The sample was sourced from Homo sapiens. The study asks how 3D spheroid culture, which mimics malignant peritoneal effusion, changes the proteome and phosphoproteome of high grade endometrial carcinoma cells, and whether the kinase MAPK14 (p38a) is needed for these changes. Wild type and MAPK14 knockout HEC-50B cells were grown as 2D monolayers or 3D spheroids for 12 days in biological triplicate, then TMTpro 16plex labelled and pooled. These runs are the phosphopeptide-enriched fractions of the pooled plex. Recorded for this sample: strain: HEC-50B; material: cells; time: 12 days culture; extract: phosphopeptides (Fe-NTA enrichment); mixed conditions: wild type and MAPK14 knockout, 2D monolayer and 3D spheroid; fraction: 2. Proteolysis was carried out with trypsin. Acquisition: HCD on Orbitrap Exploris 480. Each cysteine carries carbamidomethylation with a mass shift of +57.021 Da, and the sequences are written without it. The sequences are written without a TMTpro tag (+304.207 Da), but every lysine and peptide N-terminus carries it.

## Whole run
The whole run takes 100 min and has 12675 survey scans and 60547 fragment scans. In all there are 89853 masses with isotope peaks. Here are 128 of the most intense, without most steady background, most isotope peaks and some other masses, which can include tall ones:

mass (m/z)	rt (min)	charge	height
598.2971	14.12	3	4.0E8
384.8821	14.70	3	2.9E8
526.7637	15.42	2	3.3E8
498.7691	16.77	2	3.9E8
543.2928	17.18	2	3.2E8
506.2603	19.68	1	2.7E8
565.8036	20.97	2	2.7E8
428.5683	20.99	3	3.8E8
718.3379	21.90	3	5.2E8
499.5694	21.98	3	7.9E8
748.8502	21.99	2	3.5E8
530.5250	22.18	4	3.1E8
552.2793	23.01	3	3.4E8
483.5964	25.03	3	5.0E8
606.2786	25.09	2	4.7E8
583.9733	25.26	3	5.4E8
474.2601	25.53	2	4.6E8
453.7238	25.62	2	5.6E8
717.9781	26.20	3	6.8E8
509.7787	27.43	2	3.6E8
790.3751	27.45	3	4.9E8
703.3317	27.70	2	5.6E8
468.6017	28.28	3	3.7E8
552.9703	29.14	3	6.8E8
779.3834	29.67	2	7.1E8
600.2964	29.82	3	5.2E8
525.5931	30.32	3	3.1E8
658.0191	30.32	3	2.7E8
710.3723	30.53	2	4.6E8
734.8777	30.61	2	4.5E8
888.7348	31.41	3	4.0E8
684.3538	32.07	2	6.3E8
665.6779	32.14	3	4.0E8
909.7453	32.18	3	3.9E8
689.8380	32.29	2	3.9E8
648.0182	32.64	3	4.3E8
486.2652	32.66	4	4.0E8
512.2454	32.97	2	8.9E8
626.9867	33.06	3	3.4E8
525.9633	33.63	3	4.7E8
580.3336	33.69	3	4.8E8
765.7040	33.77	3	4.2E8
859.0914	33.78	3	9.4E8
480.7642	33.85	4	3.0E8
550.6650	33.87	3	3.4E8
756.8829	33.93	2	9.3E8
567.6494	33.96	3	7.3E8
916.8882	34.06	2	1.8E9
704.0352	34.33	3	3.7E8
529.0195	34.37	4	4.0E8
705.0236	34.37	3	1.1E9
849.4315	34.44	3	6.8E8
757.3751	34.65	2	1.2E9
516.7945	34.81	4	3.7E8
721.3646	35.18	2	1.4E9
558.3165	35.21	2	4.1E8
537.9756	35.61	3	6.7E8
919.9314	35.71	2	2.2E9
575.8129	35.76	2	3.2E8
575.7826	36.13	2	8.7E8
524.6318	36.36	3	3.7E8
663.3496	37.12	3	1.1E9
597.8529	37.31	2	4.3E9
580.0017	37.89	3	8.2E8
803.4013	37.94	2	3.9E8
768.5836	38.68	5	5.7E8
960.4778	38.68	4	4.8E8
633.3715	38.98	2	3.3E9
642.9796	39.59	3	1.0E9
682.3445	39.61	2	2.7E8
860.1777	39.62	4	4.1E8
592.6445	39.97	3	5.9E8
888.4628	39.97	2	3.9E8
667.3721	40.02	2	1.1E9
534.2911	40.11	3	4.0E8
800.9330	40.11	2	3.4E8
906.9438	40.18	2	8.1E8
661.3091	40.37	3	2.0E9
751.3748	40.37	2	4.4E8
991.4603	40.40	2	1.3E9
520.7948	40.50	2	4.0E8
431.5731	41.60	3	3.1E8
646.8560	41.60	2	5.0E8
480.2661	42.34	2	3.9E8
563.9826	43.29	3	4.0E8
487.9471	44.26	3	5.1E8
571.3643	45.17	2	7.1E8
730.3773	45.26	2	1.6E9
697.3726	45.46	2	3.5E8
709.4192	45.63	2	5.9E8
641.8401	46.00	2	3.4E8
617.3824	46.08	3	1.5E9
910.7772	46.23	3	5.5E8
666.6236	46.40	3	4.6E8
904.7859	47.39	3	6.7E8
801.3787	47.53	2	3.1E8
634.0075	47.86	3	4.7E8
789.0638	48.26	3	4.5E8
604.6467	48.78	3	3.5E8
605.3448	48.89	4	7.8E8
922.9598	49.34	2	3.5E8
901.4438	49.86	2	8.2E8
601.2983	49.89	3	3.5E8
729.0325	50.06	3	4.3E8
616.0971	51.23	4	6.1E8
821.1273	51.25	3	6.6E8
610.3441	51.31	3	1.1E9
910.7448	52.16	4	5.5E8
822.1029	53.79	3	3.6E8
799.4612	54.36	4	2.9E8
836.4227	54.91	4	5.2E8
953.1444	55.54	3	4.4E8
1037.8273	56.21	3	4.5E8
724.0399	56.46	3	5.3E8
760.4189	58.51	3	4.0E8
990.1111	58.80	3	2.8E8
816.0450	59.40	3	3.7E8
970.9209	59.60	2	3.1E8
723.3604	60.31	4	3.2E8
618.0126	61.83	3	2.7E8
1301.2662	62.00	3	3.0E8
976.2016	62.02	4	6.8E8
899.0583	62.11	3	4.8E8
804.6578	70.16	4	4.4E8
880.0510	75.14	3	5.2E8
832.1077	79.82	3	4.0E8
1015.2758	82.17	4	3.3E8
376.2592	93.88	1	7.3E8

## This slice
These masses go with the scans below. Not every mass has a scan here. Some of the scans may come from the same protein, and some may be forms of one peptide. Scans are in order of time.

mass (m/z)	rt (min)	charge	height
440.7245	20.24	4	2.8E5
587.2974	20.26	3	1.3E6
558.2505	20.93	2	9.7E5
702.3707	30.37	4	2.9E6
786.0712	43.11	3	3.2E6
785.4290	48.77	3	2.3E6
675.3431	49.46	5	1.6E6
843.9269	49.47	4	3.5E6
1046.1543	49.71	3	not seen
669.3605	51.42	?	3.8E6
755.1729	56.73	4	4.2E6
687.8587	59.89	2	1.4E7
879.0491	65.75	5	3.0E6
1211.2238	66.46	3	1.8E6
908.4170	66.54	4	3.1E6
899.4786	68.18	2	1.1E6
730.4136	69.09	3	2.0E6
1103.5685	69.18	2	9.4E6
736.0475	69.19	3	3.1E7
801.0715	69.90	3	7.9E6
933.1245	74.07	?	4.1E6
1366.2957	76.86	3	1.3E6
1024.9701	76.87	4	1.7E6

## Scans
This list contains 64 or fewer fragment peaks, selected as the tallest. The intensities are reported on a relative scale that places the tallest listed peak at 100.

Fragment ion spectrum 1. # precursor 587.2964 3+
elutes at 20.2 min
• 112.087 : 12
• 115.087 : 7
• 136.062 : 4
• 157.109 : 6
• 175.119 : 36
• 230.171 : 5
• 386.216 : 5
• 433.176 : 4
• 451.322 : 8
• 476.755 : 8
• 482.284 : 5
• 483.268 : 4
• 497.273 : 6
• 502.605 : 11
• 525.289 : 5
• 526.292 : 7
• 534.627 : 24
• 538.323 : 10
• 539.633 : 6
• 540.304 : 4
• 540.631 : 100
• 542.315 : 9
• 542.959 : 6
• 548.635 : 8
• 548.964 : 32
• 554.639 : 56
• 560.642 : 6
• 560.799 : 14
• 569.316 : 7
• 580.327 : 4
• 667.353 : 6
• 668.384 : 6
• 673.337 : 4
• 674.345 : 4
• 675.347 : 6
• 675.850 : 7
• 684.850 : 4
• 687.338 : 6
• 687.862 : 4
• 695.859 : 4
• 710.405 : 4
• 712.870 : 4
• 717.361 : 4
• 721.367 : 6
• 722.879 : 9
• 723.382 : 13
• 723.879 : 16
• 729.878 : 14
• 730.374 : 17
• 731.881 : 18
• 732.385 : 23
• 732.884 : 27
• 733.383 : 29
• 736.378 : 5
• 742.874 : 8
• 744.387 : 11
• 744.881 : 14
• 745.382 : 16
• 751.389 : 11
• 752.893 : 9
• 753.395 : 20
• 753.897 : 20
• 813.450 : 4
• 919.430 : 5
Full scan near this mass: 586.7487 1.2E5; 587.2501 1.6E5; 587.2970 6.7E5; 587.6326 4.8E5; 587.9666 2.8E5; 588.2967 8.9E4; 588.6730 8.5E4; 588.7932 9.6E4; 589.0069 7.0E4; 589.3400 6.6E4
Sequence: TSSSERVS(ph)PGGRR
Estimated confidence: near certain
Close rivals: none
Fragment ions: 112.087: imm R-17, 157.109: y1-18, 175.119: y1, 476.755: b6^2+, 525.289: y5-17, 526.292: b7^2+, 542.315: y5, 554.639: parent-98^3+, 560.799: b8-98^2+, 580.327: b3, 667.353: b4, 710.405: y7-98

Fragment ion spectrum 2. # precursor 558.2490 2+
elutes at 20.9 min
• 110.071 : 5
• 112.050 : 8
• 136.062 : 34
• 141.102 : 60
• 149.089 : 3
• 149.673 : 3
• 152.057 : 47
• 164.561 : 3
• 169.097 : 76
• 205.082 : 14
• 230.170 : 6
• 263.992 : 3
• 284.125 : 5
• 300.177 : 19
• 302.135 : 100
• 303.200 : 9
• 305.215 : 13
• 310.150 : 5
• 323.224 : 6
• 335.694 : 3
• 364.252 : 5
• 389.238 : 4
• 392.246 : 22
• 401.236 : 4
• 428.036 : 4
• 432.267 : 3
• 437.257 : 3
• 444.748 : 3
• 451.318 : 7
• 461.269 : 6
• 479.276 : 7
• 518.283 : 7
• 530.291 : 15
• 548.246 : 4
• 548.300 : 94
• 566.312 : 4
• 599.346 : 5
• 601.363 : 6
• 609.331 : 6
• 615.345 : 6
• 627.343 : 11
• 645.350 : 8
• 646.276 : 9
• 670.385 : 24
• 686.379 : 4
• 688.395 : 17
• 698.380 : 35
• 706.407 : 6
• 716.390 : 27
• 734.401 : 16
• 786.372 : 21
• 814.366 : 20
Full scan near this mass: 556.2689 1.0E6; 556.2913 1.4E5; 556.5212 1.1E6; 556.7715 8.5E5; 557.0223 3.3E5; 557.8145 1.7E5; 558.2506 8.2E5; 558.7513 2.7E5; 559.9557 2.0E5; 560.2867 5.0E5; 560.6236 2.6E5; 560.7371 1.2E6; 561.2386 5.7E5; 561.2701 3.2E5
Sequence: SSS(ph)PAPAD
Estimated confidence: near certain
Close rivals: none
Fragment ions: 205.082: y2, 284.125: y3-18, 302.135: y3, 305.215: whole tag, 364.252: a1, 392.246: b1, 461.269: b2-18, 479.276: b2, 548.300: b3-98, 645.350: b4-98, 646.276: b3, 716.390: b5-98, 786.372: a5, 814.366: b5

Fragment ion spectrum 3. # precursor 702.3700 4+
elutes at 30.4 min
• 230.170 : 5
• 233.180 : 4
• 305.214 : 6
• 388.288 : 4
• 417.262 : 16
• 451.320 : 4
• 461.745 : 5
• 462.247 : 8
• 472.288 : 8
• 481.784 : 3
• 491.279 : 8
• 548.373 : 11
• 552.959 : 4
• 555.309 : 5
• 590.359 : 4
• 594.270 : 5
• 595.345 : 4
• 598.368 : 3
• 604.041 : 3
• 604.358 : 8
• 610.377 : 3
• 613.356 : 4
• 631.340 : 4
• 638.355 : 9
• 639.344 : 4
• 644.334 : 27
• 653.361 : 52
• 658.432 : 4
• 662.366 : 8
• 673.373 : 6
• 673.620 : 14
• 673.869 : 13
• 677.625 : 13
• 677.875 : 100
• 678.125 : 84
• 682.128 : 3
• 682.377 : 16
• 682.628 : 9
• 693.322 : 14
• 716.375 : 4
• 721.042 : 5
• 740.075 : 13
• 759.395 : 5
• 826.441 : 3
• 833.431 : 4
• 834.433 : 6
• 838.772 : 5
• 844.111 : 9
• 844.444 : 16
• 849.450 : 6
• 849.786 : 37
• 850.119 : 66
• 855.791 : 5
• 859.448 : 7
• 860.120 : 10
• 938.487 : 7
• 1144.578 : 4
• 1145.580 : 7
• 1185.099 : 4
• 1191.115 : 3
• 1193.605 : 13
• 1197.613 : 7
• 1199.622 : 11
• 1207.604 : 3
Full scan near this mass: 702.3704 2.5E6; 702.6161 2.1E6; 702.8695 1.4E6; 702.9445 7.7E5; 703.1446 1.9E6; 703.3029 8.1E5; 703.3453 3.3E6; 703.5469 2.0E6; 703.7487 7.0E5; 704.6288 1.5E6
Sequence: ADKES(ph)RPENEEERPK
Estimated confidence: very likely
Close rivals: none
Fragment ions: 305.214: whole tag, 417.262: y4^2+, 451.320: y1, 481.784: y5^2+, 491.279: b2, 548.373: y2, 677.875: parent-98^4+, 678.125: parent-98^4+ 13C, 716.375: y9^2+, 938.487: b11-98^2+, 1207.604: y14-17^2+

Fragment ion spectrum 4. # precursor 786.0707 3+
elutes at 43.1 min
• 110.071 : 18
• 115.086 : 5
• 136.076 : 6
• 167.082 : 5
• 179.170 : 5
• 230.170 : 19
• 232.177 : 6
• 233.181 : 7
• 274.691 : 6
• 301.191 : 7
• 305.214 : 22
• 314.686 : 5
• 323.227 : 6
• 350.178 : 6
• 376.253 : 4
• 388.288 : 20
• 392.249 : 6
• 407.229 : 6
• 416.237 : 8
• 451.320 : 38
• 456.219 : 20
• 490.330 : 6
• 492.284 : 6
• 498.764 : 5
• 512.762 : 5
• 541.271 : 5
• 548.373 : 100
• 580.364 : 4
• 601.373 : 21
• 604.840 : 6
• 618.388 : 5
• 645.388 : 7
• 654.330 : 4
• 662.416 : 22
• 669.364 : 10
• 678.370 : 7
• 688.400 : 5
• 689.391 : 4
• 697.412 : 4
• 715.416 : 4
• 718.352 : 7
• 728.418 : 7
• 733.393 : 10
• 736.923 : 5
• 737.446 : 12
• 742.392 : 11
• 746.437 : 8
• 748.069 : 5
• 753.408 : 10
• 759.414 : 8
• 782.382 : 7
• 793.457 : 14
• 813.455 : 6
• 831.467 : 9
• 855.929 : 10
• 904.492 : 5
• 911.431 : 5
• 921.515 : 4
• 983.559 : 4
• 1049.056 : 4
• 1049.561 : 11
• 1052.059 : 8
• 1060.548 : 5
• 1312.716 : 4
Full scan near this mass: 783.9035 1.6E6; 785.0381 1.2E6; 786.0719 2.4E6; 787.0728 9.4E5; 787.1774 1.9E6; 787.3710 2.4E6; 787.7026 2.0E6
Sequence: ARS(ph)PDLGPQEQMNPK
Estimated confidence: near certain
Close rivals: none
Fragment ions: 274.691: y2^2+, 301.191: b3-98^2+, 305.214: whole tag, 350.178: b3^2+, 376.253: b1, 407.229: b5-98^2+, 451.320: y1, 456.219: b5^2+, 492.284: b7-98^2+, 512.762: b6^2+, 541.271: b7^2+, 548.373: y2, 601.373: b3-98, 604.840: b9-98^2+, 645.388: y3-17, 662.416: y3, 669.364: b10-98^2+, 718.352: b10^2+, 733.393: b11-98^2+, 753.408: parent-98^3+, 782.382: b11^2+, 793.457: y4, 813.455: b5-98, 855.929: b13-98^2+, 904.492: y5-17, 911.431: b5, 921.515: y5, 983.559: b7-98

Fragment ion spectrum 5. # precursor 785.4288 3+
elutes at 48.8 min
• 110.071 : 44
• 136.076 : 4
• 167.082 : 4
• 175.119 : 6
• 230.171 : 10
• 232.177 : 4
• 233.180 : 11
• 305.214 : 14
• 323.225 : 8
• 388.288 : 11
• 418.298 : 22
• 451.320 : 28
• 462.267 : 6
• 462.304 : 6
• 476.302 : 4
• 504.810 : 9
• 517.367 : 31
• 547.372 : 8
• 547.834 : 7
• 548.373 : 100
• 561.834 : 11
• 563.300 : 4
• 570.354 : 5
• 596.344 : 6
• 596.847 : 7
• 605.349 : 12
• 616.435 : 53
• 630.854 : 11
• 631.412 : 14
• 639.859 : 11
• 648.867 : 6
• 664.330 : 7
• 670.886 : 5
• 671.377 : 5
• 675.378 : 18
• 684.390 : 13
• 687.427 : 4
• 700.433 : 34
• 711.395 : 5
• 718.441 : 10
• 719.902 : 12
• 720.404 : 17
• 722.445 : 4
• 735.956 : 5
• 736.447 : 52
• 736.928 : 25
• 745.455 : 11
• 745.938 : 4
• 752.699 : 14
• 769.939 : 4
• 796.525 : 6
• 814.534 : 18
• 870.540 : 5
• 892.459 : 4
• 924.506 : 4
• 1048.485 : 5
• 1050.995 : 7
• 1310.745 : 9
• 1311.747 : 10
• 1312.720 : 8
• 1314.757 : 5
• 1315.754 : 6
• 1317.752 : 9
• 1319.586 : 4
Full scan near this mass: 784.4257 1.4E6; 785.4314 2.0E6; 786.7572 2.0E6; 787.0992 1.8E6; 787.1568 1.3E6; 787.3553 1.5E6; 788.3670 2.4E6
Sequence: LVVPTHGNSSAAVST(ph)PK at M+1
Estimated confidence: likely
Close rivals: LVVPTHGNSS(ph)AAVSTPK at M+1, long shot; LVVPTHGNS(ph)SAAVSTPK at M+1, long shot
Fragment ions, taking the likeliest candidate: 110.071: imm H, 305.214: whole tag, 418.298: b1, 451.320: y1, 476.302: b6^2+, 504.810: b7^2+, 517.367: b2, 548.373: y2, 561.834: b8^2+, 596.344: b9-18^2+, 596.847: b9-18^2+ 13C, 605.349: b9^2+, 616.435: b3, 631.412: y3-98, 639.859: b10-18^2+, 648.867: b10^2+, 664.330: y10-18^2+, 675.378: b11-18^2+, 684.390: b11^2+, 711.395: b12-17^2+, 718.441: y4-98, 719.902: b12^2+, 720.404: b12^2+ 13C, 796.525: b5-18, 814.534: b5

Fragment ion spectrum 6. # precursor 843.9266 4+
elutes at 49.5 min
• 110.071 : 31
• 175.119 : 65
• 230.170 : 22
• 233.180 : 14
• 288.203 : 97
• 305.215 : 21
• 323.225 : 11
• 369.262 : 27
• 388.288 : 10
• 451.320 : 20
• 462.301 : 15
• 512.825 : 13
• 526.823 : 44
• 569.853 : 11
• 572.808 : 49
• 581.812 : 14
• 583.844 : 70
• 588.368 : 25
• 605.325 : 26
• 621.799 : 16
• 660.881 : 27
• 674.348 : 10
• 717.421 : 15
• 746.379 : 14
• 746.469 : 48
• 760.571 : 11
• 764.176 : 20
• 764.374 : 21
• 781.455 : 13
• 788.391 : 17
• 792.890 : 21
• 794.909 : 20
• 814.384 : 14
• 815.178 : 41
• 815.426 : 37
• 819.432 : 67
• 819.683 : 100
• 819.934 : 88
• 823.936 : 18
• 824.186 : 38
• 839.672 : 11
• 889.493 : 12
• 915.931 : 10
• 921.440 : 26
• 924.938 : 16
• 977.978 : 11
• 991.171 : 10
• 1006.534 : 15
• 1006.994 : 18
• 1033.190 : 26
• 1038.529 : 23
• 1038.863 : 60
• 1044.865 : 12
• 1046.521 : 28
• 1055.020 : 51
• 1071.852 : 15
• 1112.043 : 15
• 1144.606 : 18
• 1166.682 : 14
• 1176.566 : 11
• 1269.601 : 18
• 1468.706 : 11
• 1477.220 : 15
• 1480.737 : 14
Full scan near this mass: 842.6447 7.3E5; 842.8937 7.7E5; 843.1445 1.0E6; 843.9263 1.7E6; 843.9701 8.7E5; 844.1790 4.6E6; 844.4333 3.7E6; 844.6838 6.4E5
Sequence: KWENPGLGAESHTDSLRNS(ph)STEIR
Estimated confidence: very likely
Close rivals: none
Fragment ions: 110.071: imm H, 175.119: y1, 288.203: y2, 305.215: whole tag, 369.262: b1^2+, 462.301: b2^2+, 526.823: b3^2+, 572.808: y10-98^2+, 583.844: b4^2+, 605.325: y5, 621.799: y10^2+, 660.881: b6^2+, 674.348: y6-98, 717.421: b7^2+, 781.455: b9^2+, 788.391: y7-98, 792.890: y14-98^2+, 819.432: parent-98^4+, 819.683: parent-98^4+ 13C, 819.934: parent-98^4+ 13C2, 839.672: parent-17^4+, 889.493: b11^2+, 921.440: y17-98^2+, 977.978: y18-98^2+, 1055.020: y20-98^2+, 1112.043: y21-98^2+, 1144.606: y10-98, 1166.682: b4, 1176.566: y22-98^2+, 1269.601: y23-98^2+

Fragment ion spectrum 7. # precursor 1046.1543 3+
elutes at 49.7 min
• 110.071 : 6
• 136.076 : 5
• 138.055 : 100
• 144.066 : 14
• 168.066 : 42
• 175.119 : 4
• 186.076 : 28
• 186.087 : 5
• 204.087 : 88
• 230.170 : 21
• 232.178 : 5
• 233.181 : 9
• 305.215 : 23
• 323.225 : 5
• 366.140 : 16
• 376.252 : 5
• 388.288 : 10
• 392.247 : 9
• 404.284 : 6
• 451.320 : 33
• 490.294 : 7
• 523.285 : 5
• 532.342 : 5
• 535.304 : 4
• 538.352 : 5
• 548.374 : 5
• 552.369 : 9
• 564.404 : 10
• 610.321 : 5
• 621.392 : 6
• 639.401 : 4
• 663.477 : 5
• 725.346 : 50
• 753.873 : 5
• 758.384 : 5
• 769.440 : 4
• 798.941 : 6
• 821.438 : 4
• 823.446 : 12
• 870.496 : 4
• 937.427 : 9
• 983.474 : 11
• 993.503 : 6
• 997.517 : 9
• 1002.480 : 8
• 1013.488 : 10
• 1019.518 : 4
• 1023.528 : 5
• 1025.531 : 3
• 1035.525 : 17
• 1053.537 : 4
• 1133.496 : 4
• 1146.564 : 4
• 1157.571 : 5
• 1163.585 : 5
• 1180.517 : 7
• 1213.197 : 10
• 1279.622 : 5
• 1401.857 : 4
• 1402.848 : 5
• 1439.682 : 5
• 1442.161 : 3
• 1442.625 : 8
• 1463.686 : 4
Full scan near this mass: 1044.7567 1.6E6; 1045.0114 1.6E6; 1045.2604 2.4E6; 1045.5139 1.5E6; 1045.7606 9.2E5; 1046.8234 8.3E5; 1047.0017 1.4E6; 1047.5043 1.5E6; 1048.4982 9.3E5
Sequence: SMSDPDQDFDKEPDS(ph)DSTK
Estimated confidence: very likely
Close rivals: SMSDPDQDFDKEPDSDS(ph)TK, long shot
Fragment ions, taking the likeliest candidate: 305.215: whole tag, 392.247: b1, 451.320: y1, 523.285: b2, 552.369: y2, 610.321: b3, 621.392: y3-18, 639.401: y3, 725.346: b4, 798.941: y9-98^2+, 823.446: y5-98, 937.427: b6, 1002.480: b12^2+, 1013.488: parent-98^3+, 1035.525: y7-98, 1133.496: y7, 1157.571: y15-98^2+, 1180.517: b8

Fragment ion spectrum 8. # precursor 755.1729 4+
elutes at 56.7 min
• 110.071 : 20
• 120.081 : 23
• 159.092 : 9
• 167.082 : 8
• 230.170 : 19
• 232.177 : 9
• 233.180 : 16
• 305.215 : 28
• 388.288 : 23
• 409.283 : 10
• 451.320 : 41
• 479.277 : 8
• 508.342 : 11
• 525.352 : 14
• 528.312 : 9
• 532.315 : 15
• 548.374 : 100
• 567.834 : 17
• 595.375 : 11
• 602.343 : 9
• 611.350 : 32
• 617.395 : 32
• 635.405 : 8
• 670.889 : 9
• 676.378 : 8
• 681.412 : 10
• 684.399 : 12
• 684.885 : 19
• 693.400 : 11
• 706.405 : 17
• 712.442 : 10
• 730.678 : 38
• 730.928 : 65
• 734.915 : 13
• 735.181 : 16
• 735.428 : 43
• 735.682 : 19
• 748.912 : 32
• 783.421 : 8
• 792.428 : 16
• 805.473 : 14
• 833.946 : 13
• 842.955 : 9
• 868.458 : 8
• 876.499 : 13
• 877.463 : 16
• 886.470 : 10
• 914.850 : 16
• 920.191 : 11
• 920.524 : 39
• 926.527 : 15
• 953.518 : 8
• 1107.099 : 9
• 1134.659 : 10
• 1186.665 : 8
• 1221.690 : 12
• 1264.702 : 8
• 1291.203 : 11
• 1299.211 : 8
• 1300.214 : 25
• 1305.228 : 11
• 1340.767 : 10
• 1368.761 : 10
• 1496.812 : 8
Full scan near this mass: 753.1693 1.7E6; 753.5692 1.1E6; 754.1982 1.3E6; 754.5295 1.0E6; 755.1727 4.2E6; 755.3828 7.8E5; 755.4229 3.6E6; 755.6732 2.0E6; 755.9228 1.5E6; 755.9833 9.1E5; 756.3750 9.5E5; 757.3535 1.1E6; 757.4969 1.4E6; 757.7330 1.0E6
Sequence: SRPFTVAASFQSTSVKS(ph)PK
Estimated confidence: very likely
Close rivals: none
Fragment ions: 120.081: imm F, 305.215: whole tag, 451.320: y1, 525.352: y4-98^2+, 532.315: b7^2+, 548.374: y2, 567.834: b8^2+, 602.343: b9-18^2+, 611.350: b9^2+, 684.885: b10^2+, 712.442: y8-98^2+, 730.678: parent-98^4+, 730.928: parent-98^4+ 13C, 748.912: b11^2+, 783.421: b12-18^2+, 792.428: b12^2+, 833.946: b13-18^2+, 842.955: b13^2+, 877.463: b14-18^2+, 886.470: b14^2+, 1134.659: b8, 1186.665: b17-98^2+, 1221.690: b9, 1340.767: a10, 1368.761: b10, 1496.812: b11

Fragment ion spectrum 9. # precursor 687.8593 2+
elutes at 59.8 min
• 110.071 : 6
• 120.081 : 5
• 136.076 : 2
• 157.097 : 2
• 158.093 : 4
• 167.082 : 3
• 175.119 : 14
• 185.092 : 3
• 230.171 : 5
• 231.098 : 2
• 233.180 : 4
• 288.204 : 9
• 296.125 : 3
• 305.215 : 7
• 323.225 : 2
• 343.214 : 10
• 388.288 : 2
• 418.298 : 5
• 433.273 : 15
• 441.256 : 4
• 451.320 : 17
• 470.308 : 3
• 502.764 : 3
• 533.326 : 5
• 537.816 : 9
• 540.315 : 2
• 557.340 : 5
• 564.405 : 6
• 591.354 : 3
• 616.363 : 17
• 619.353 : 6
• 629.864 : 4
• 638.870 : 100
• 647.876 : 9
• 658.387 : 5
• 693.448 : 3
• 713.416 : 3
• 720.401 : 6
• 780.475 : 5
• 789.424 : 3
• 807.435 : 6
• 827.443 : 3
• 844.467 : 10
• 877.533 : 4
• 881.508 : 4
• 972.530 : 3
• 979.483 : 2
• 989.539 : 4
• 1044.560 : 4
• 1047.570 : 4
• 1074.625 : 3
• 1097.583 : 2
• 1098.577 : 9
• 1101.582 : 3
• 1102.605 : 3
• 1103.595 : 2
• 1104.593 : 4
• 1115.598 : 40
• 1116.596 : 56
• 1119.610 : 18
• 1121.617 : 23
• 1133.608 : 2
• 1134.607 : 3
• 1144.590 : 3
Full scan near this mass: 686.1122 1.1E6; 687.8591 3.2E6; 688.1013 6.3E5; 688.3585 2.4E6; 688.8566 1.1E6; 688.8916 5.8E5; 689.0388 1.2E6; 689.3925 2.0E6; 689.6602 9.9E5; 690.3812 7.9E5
Sequence: QWTSLS(ph)LR
Estimated confidence: near certain
Close rivals: none
Fragment ions: 158.093: y1-17, 175.119: y1, 288.204: y2, 305.215: whole tag, 433.273: b1, 470.308: y4-98, 557.340: y5-98, 591.354: a2, 619.353: b2, 638.870: parent-98^2+, 658.387: y6-98, 720.401: b3, 789.424: b4-18, 807.435: b4, 844.467: y7-98, 989.539: b6-98

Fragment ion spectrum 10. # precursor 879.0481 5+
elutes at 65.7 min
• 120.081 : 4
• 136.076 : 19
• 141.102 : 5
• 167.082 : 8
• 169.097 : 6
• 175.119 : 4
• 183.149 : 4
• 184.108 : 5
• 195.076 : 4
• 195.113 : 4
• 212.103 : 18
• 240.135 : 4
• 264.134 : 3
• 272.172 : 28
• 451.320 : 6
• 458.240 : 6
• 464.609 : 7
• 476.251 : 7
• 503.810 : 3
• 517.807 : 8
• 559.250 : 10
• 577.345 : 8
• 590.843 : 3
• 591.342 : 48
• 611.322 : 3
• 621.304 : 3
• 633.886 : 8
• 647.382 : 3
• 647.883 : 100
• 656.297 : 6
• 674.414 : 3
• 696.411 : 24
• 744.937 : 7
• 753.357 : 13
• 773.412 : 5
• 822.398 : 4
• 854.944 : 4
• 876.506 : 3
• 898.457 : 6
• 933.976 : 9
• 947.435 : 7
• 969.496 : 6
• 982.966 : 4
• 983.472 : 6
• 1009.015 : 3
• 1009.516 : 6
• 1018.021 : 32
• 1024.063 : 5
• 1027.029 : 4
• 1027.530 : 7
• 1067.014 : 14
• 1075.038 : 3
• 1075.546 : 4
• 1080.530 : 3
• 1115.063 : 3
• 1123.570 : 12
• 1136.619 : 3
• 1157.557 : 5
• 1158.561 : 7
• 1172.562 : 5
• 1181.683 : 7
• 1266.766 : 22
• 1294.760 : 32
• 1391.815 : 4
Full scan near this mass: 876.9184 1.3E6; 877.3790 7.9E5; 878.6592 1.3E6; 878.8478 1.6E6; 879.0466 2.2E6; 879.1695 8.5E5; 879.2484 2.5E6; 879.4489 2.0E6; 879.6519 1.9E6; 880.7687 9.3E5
Sequence: HRPEPLFIPPPPSYNPNPAASYSGATLYQSQLRS(ph)PR at M+1
Estimated confidence: likely
Close rivals: HRPEPLFIPPPPSYNPNPAASYSGATLYQS(ph)QLRSPR at M+1, long shot; HRPEPLFIPPPPSYNPNPAASYS(ph)GATLYQSQLRSPR at M+1, long shot; HRPEPLFIPPPPSYNPN(deam)PAASYSGATLYQSQLRS(ph)PR, long shot
Fragment ions, taking the likeliest candidate: 120.081: imm F, 136.076: imm Y, 141.102: internal PA-28, 169.097: internal PA, 175.119: y1, 184.108: internal NP-28, 195.113: internal PP, 212.103: internal NP, 240.135: internal PAA, 272.172: y2, 464.609: b9^3+, 476.251: internal PPPPS, 517.807: b6^2+, 559.250: internal PPSYN, 591.342: b7^2+, 647.883: b8^2+, 696.411: b9^2+, 744.937: b10^2+, 773.412: y14-98^2+, 822.398: y14^2+, 854.944: y15-98^2+, 876.506: b13-18^2+, 898.457: y16-98^2+, 933.976: y17-98^2+, 969.496: y18-98^2+, 982.966: y17^2+, 983.472: y17^2+ 13C, 1018.021: y19-98^2+, 1024.063: b15^2+, 1067.014: y19^2+, 1075.038: y20-98^2+, 1075.546: y20-98^2+ 13C, 1123.570: y21-98^2+, 1172.562: y21^2+, 1181.683: b7, 1266.766: a8, 1294.760: b8, 1391.815: b9

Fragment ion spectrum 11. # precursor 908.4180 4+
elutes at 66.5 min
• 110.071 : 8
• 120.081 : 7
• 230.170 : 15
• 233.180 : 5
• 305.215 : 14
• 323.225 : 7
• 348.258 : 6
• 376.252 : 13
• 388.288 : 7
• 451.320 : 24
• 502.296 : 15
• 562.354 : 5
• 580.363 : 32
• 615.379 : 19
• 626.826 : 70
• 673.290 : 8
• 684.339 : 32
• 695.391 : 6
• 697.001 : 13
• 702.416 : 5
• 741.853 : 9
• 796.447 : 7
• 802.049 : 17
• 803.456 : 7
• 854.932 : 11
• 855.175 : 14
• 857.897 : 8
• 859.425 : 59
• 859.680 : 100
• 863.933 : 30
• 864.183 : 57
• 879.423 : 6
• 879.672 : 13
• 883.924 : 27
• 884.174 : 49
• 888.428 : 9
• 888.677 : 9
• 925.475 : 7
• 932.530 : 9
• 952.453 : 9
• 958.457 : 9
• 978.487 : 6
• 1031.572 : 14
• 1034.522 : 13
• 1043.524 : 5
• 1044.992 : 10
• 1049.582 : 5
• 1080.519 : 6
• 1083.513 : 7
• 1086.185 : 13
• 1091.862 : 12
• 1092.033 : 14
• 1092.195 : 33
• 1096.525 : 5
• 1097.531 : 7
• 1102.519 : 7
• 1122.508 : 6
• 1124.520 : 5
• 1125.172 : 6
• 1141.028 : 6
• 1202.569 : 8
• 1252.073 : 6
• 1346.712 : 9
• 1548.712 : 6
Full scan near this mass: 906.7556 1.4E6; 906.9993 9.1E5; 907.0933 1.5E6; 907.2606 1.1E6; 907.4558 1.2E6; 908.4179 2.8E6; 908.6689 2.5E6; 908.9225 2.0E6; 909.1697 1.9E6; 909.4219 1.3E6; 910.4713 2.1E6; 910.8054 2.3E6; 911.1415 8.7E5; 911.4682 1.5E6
Sequence: AGS(ph)ISTLDSLDFARYS(ph)DDGNRETDEK
Estimated confidence: very likely
Close rivals: AGSIS(ph)TLDSLDFARYS(ph)DDGNRETDEK, long shot
Fragment ions, taking the likeliest candidate: 120.081: imm F, 305.215: whole tag, 348.258: a1, 376.252: b1, 451.320: y1, 502.296: b3-98, 562.354: y2-18, 580.363: y2, 615.379: b4-98, 626.826: y8^2+, 684.339: y9^2+, 695.391: y3, 702.416: b5-98, 741.853: y10^2+, 803.456: b6-98, 857.897: y12-98^2+, 883.924: parent-98^4+, 884.174: parent-98^4+ 13C, 925.475: y5, 1031.572: b8-98, 1044.992: y15-98^2+, 1083.513: b17-98^2+, 1102.519: y16-98^2+, 1141.028: b18-98^2+, 1202.569: y18-98^2+, 1346.712: b11-98

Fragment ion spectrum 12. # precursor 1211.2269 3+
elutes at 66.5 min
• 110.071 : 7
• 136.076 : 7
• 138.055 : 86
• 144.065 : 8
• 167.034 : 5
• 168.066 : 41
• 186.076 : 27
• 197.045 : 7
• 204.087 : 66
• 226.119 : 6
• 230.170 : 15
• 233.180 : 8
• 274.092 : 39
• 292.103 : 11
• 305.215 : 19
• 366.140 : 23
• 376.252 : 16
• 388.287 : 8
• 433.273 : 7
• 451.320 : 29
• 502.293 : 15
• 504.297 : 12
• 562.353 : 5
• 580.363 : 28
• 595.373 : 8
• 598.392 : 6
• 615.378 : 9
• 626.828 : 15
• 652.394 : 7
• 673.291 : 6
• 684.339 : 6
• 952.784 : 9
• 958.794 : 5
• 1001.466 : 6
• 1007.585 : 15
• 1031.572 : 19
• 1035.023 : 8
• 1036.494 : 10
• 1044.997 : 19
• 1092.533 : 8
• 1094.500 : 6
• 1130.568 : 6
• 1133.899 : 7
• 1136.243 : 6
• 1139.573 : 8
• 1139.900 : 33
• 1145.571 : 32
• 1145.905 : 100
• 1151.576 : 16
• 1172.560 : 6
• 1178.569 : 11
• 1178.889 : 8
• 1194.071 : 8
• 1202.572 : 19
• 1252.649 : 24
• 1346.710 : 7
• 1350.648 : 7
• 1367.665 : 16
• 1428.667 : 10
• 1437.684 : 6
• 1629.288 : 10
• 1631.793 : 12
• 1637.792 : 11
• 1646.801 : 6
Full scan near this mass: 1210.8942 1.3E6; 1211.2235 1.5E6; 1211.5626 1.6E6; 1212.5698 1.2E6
Sequence: AGS(ph)ISTLDSLDFARYS(ph)DDGNRETDEK at M+1
Estimated confidence: likely
Close rivals: AGSIS(ph)TLDSLDFARYS(ph)DDGNRETDEK at M+1, long shot
Fragment ions, taking the likeliest candidate: 136.076: imm Y, 305.215: whole tag, 376.252: b1, 433.273: b2, 451.320: y1, 502.293: b3-98, 562.353: y2-18, 580.363: y2, 615.378: b4-98, 626.828: y8^2+, 684.339: y9^2+, 1031.572: b8-98, 1044.997: y15-98^2+, 1202.572: y18-98^2+, 1252.649: y8, 1346.710: b11-98, 1350.648: y9-17, 1367.665: y9

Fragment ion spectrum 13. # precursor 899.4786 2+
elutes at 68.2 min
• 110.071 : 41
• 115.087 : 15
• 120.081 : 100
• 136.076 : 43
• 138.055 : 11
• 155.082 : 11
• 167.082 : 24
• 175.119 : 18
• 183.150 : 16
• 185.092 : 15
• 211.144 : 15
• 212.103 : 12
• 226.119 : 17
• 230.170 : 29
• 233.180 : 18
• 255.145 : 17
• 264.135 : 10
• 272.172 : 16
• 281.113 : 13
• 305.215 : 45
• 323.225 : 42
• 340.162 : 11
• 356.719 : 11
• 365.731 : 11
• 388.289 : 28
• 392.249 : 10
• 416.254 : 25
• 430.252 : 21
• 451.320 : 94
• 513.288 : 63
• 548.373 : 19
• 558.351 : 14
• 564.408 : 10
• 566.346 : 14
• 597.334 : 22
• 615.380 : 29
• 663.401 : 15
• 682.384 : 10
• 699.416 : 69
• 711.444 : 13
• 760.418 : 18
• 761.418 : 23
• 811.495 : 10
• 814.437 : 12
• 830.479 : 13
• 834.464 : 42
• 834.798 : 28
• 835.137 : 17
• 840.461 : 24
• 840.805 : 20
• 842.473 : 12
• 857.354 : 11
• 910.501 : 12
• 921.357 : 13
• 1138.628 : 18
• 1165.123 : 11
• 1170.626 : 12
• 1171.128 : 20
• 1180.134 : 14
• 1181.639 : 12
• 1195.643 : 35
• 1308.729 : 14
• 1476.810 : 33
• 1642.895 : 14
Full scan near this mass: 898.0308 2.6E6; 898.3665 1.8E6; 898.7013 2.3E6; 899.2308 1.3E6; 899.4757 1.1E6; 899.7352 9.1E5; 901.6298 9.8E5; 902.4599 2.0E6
Sequence: no peptide assigned

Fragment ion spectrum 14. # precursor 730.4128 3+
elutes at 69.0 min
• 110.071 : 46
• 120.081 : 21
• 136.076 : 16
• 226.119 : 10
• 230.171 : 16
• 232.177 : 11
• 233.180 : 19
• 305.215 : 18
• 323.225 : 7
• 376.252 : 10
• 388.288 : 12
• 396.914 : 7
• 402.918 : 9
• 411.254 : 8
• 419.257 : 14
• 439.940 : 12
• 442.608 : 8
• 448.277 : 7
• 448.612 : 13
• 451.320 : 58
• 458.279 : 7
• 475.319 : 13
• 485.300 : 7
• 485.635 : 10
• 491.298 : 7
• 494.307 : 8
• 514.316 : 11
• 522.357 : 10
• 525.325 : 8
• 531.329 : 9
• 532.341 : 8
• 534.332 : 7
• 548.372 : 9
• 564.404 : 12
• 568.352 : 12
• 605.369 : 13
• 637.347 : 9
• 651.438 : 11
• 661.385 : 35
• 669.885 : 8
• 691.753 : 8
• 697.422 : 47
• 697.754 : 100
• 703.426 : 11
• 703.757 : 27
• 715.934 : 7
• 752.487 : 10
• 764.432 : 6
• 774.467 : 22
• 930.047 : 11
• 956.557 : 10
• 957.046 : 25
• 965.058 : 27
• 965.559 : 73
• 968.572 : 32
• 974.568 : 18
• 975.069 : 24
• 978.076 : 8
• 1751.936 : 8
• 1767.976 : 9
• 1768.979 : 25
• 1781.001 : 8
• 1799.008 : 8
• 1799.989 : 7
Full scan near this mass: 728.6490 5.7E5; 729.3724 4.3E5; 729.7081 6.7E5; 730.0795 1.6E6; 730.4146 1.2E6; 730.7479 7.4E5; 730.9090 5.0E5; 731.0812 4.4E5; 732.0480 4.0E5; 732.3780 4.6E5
Sequence: NLELPRLS(ph)ETSIK at M+1
Estimated confidence: near certain
Close rivals: none
Fragment ions: 305.215: whole tag, 419.257: b1, 451.320: y1, 514.316: b6^2+, 532.341: b2, 564.404: y2, 605.369: b8-98^2+, 651.438: y3, 661.385: b3, 669.885: b9-98^2+, 697.422: parent-98^3+, 697.754: parent-98^3+ 13C, 752.487: y4, 764.432: y10^2+, 774.467: b4

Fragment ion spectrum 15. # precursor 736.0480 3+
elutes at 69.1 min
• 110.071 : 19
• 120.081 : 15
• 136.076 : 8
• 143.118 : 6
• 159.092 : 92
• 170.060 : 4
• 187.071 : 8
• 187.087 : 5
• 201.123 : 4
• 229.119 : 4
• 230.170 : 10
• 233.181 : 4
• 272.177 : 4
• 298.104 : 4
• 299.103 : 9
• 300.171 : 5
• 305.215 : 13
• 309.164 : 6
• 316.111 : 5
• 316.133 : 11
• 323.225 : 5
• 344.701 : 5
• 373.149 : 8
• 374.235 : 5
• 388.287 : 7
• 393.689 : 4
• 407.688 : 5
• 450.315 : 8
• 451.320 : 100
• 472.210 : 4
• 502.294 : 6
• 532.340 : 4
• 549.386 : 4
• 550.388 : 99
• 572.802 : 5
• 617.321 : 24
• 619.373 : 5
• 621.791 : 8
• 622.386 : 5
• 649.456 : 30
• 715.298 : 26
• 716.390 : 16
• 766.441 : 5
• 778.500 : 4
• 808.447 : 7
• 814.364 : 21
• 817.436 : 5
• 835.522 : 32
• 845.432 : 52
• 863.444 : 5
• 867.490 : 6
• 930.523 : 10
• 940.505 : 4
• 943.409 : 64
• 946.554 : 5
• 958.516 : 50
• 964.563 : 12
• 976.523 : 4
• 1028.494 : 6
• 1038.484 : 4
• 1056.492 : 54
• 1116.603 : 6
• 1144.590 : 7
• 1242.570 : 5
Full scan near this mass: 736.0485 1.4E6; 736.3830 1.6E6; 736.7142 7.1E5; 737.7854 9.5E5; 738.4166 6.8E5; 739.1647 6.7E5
Sequence: S(ph)QDVELWEGEVVK
Estimated confidence: near certain
Close rivals: none
Fragment ions: 159.092: imm W, 187.071: internal EG, 201.123: internal VE-28, 229.119: internal VE, 272.177: internal LW-28, 298.104: internal EGE-18, 300.171: internal LW, 305.215: whole tag, 316.111: internal EGE, 373.149: internal WEG, 451.320: y1, 472.210: b1, 502.294: b2-98, 550.388: y2, 617.321: b3-98, 649.456: y3, 715.298: b3, 716.390: b4-98, 778.500: y4, 814.364: b4, 835.522: y5, 845.432: b5-98, 943.409: b5, 946.554: y6-18, 958.516: b6-98, 964.563: y6, 1028.494: a6, 1038.484: b6-18, 1056.492: b6, 1144.590: b7-98, 1242.570: b7

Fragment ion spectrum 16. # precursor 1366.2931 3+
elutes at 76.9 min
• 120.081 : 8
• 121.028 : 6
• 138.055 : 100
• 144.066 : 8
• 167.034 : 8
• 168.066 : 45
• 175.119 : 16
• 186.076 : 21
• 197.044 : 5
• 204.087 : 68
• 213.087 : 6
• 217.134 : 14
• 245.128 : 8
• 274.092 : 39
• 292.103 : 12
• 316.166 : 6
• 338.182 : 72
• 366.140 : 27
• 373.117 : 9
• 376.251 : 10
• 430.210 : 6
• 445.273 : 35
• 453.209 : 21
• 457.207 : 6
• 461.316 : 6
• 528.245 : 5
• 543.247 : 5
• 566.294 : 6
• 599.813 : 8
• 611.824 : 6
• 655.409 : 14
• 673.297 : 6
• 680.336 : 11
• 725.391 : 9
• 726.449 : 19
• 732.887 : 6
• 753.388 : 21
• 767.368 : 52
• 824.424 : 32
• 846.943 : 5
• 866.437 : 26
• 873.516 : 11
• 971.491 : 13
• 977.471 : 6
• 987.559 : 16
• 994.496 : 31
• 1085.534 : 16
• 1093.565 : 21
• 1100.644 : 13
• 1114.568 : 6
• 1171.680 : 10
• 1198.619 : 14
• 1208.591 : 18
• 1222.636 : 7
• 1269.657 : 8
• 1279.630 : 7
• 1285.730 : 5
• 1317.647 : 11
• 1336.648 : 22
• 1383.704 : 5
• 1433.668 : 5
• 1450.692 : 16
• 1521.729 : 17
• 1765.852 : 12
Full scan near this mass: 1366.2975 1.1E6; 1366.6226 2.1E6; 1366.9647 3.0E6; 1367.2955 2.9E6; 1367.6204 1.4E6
Sequence: AS(ph)PLAFNIANSSSEADCPDPFANGADVQVSNIDYR
Estimated confidence: near certain
Close rivals: none
Fragment ions: 120.081: imm F, 175.119: y1, 213.087: internal PD, 217.134: internal PF-28, 245.128: internal PF, 316.166: internal PFA, 338.182: y2, 373.117: internal DCP, 376.251: b1, 430.210: internal PFAN, 445.273: b2-98, 453.209: y3, 457.207: internal PDPF, 528.245: internal PDPFA, 543.247: b2, 566.294: y4, 655.409: b4-98, 680.336: y5, 725.391: a4, 726.449: b5-98, 753.388: b4, 767.368: y6, 824.424: b5, 866.437: y7, 873.516: b6-98, 971.491: b6, 977.471: y8-17, 987.559: b7-98, 994.496: y8, 1085.534: b7, 1093.565: y9, 1100.644: b8-98, 1171.680: b9-98, 1198.619: b8, 1208.591: y10, 1269.657: b9, 1279.630: y11, 1285.730: b10-98, 1336.648: y12, 1383.704: b10, 1433.668: y13-17, 1450.692: y13, 1521.729: y14, 1765.852: y16

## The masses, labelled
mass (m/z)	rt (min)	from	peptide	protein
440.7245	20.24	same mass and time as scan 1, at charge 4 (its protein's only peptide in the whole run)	TSSSERVS(ph)PGGRR	EML1 (rests on one peptide)
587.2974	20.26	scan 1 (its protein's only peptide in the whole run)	TSSSERVS(ph)PGGRR	EML1 (rests on one peptide)
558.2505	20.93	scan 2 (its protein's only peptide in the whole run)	SSS(ph)PAPAD	G3BP1 (rests on one peptide)
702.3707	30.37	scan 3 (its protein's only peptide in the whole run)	ADKES(ph)RPENEEERPK	RP2 (rests on one peptide)
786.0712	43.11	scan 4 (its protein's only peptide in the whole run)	ARS(ph)PDLGPQEQMNPK	ZSCAN29 (rests on one peptide)
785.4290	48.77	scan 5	LVVPTHGNSSAAVST(ph)PK at M+1 (site uncertain)	MARF1
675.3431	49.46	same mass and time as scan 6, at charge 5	KWENPGLGAESHTDSLRNS(ph)STEIR	LIMA1
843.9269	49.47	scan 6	KWENPGLGAESHTDSLRNS(ph)STEIR	LIMA1
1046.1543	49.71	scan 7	SMSDPDQDFDKEPDS(ph)DSTK (site uncertain)	CDC42BPB
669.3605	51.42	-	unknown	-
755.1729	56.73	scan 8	SRPFTVAASFQSTSVKS(ph)PK	LIMA1
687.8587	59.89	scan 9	QWTSLS(ph)LR	LIMA1
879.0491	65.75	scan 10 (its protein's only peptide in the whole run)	HRPEPLFIPPPPSYNPNPAASYSGATLYQSQLRS(ph)PR at M+1 (modification uncertain)	TRERF1 (rests on one peptide)
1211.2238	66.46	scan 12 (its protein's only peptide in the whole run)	AGS(ph)ISTLDSLDFARYS(ph)DDGNRETDEK at M+1 (site uncertain)	RELCH (rests on one peptide)
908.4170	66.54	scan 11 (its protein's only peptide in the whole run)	AGS(ph)ISTLDSLDFARYS(ph)DDGNRETDEK (site uncertain)	RELCH (rests on one peptide)
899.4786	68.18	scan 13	unknown	-
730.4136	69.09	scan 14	NLELPRLS(ph)ETSIK at M+1	LIMA1
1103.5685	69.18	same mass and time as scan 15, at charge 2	S(ph)QDVELWEGEVVK	LIMA1
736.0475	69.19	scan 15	S(ph)QDVELWEGEVVK	LIMA1
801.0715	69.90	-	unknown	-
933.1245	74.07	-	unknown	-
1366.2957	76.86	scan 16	AS(ph)PLAFNIANSSSEADCPDPFANGADVQVSNIDYR	MARF1
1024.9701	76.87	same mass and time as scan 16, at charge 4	AS(ph)PLAFNIANSSSEADCPDPFANGADVQVSNIDYR	MARF1

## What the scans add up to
- Scans 5 and 16: 2 peptides of Meiosis regulator and mRNA stability factor 1 (MARF1, Q9Y4F3). These scans cover residues 674-690 and 767-801 of its 1742 residues.
- Scans 6, 8, 9, 14 and 15: 5 peptides of LIM domain and actin-binding protein 1 (LIMA1, Q9UHB6). These scans cover residues 10-17, 75-98, 256-268, 588-606 and 726-738 of its 759 residues.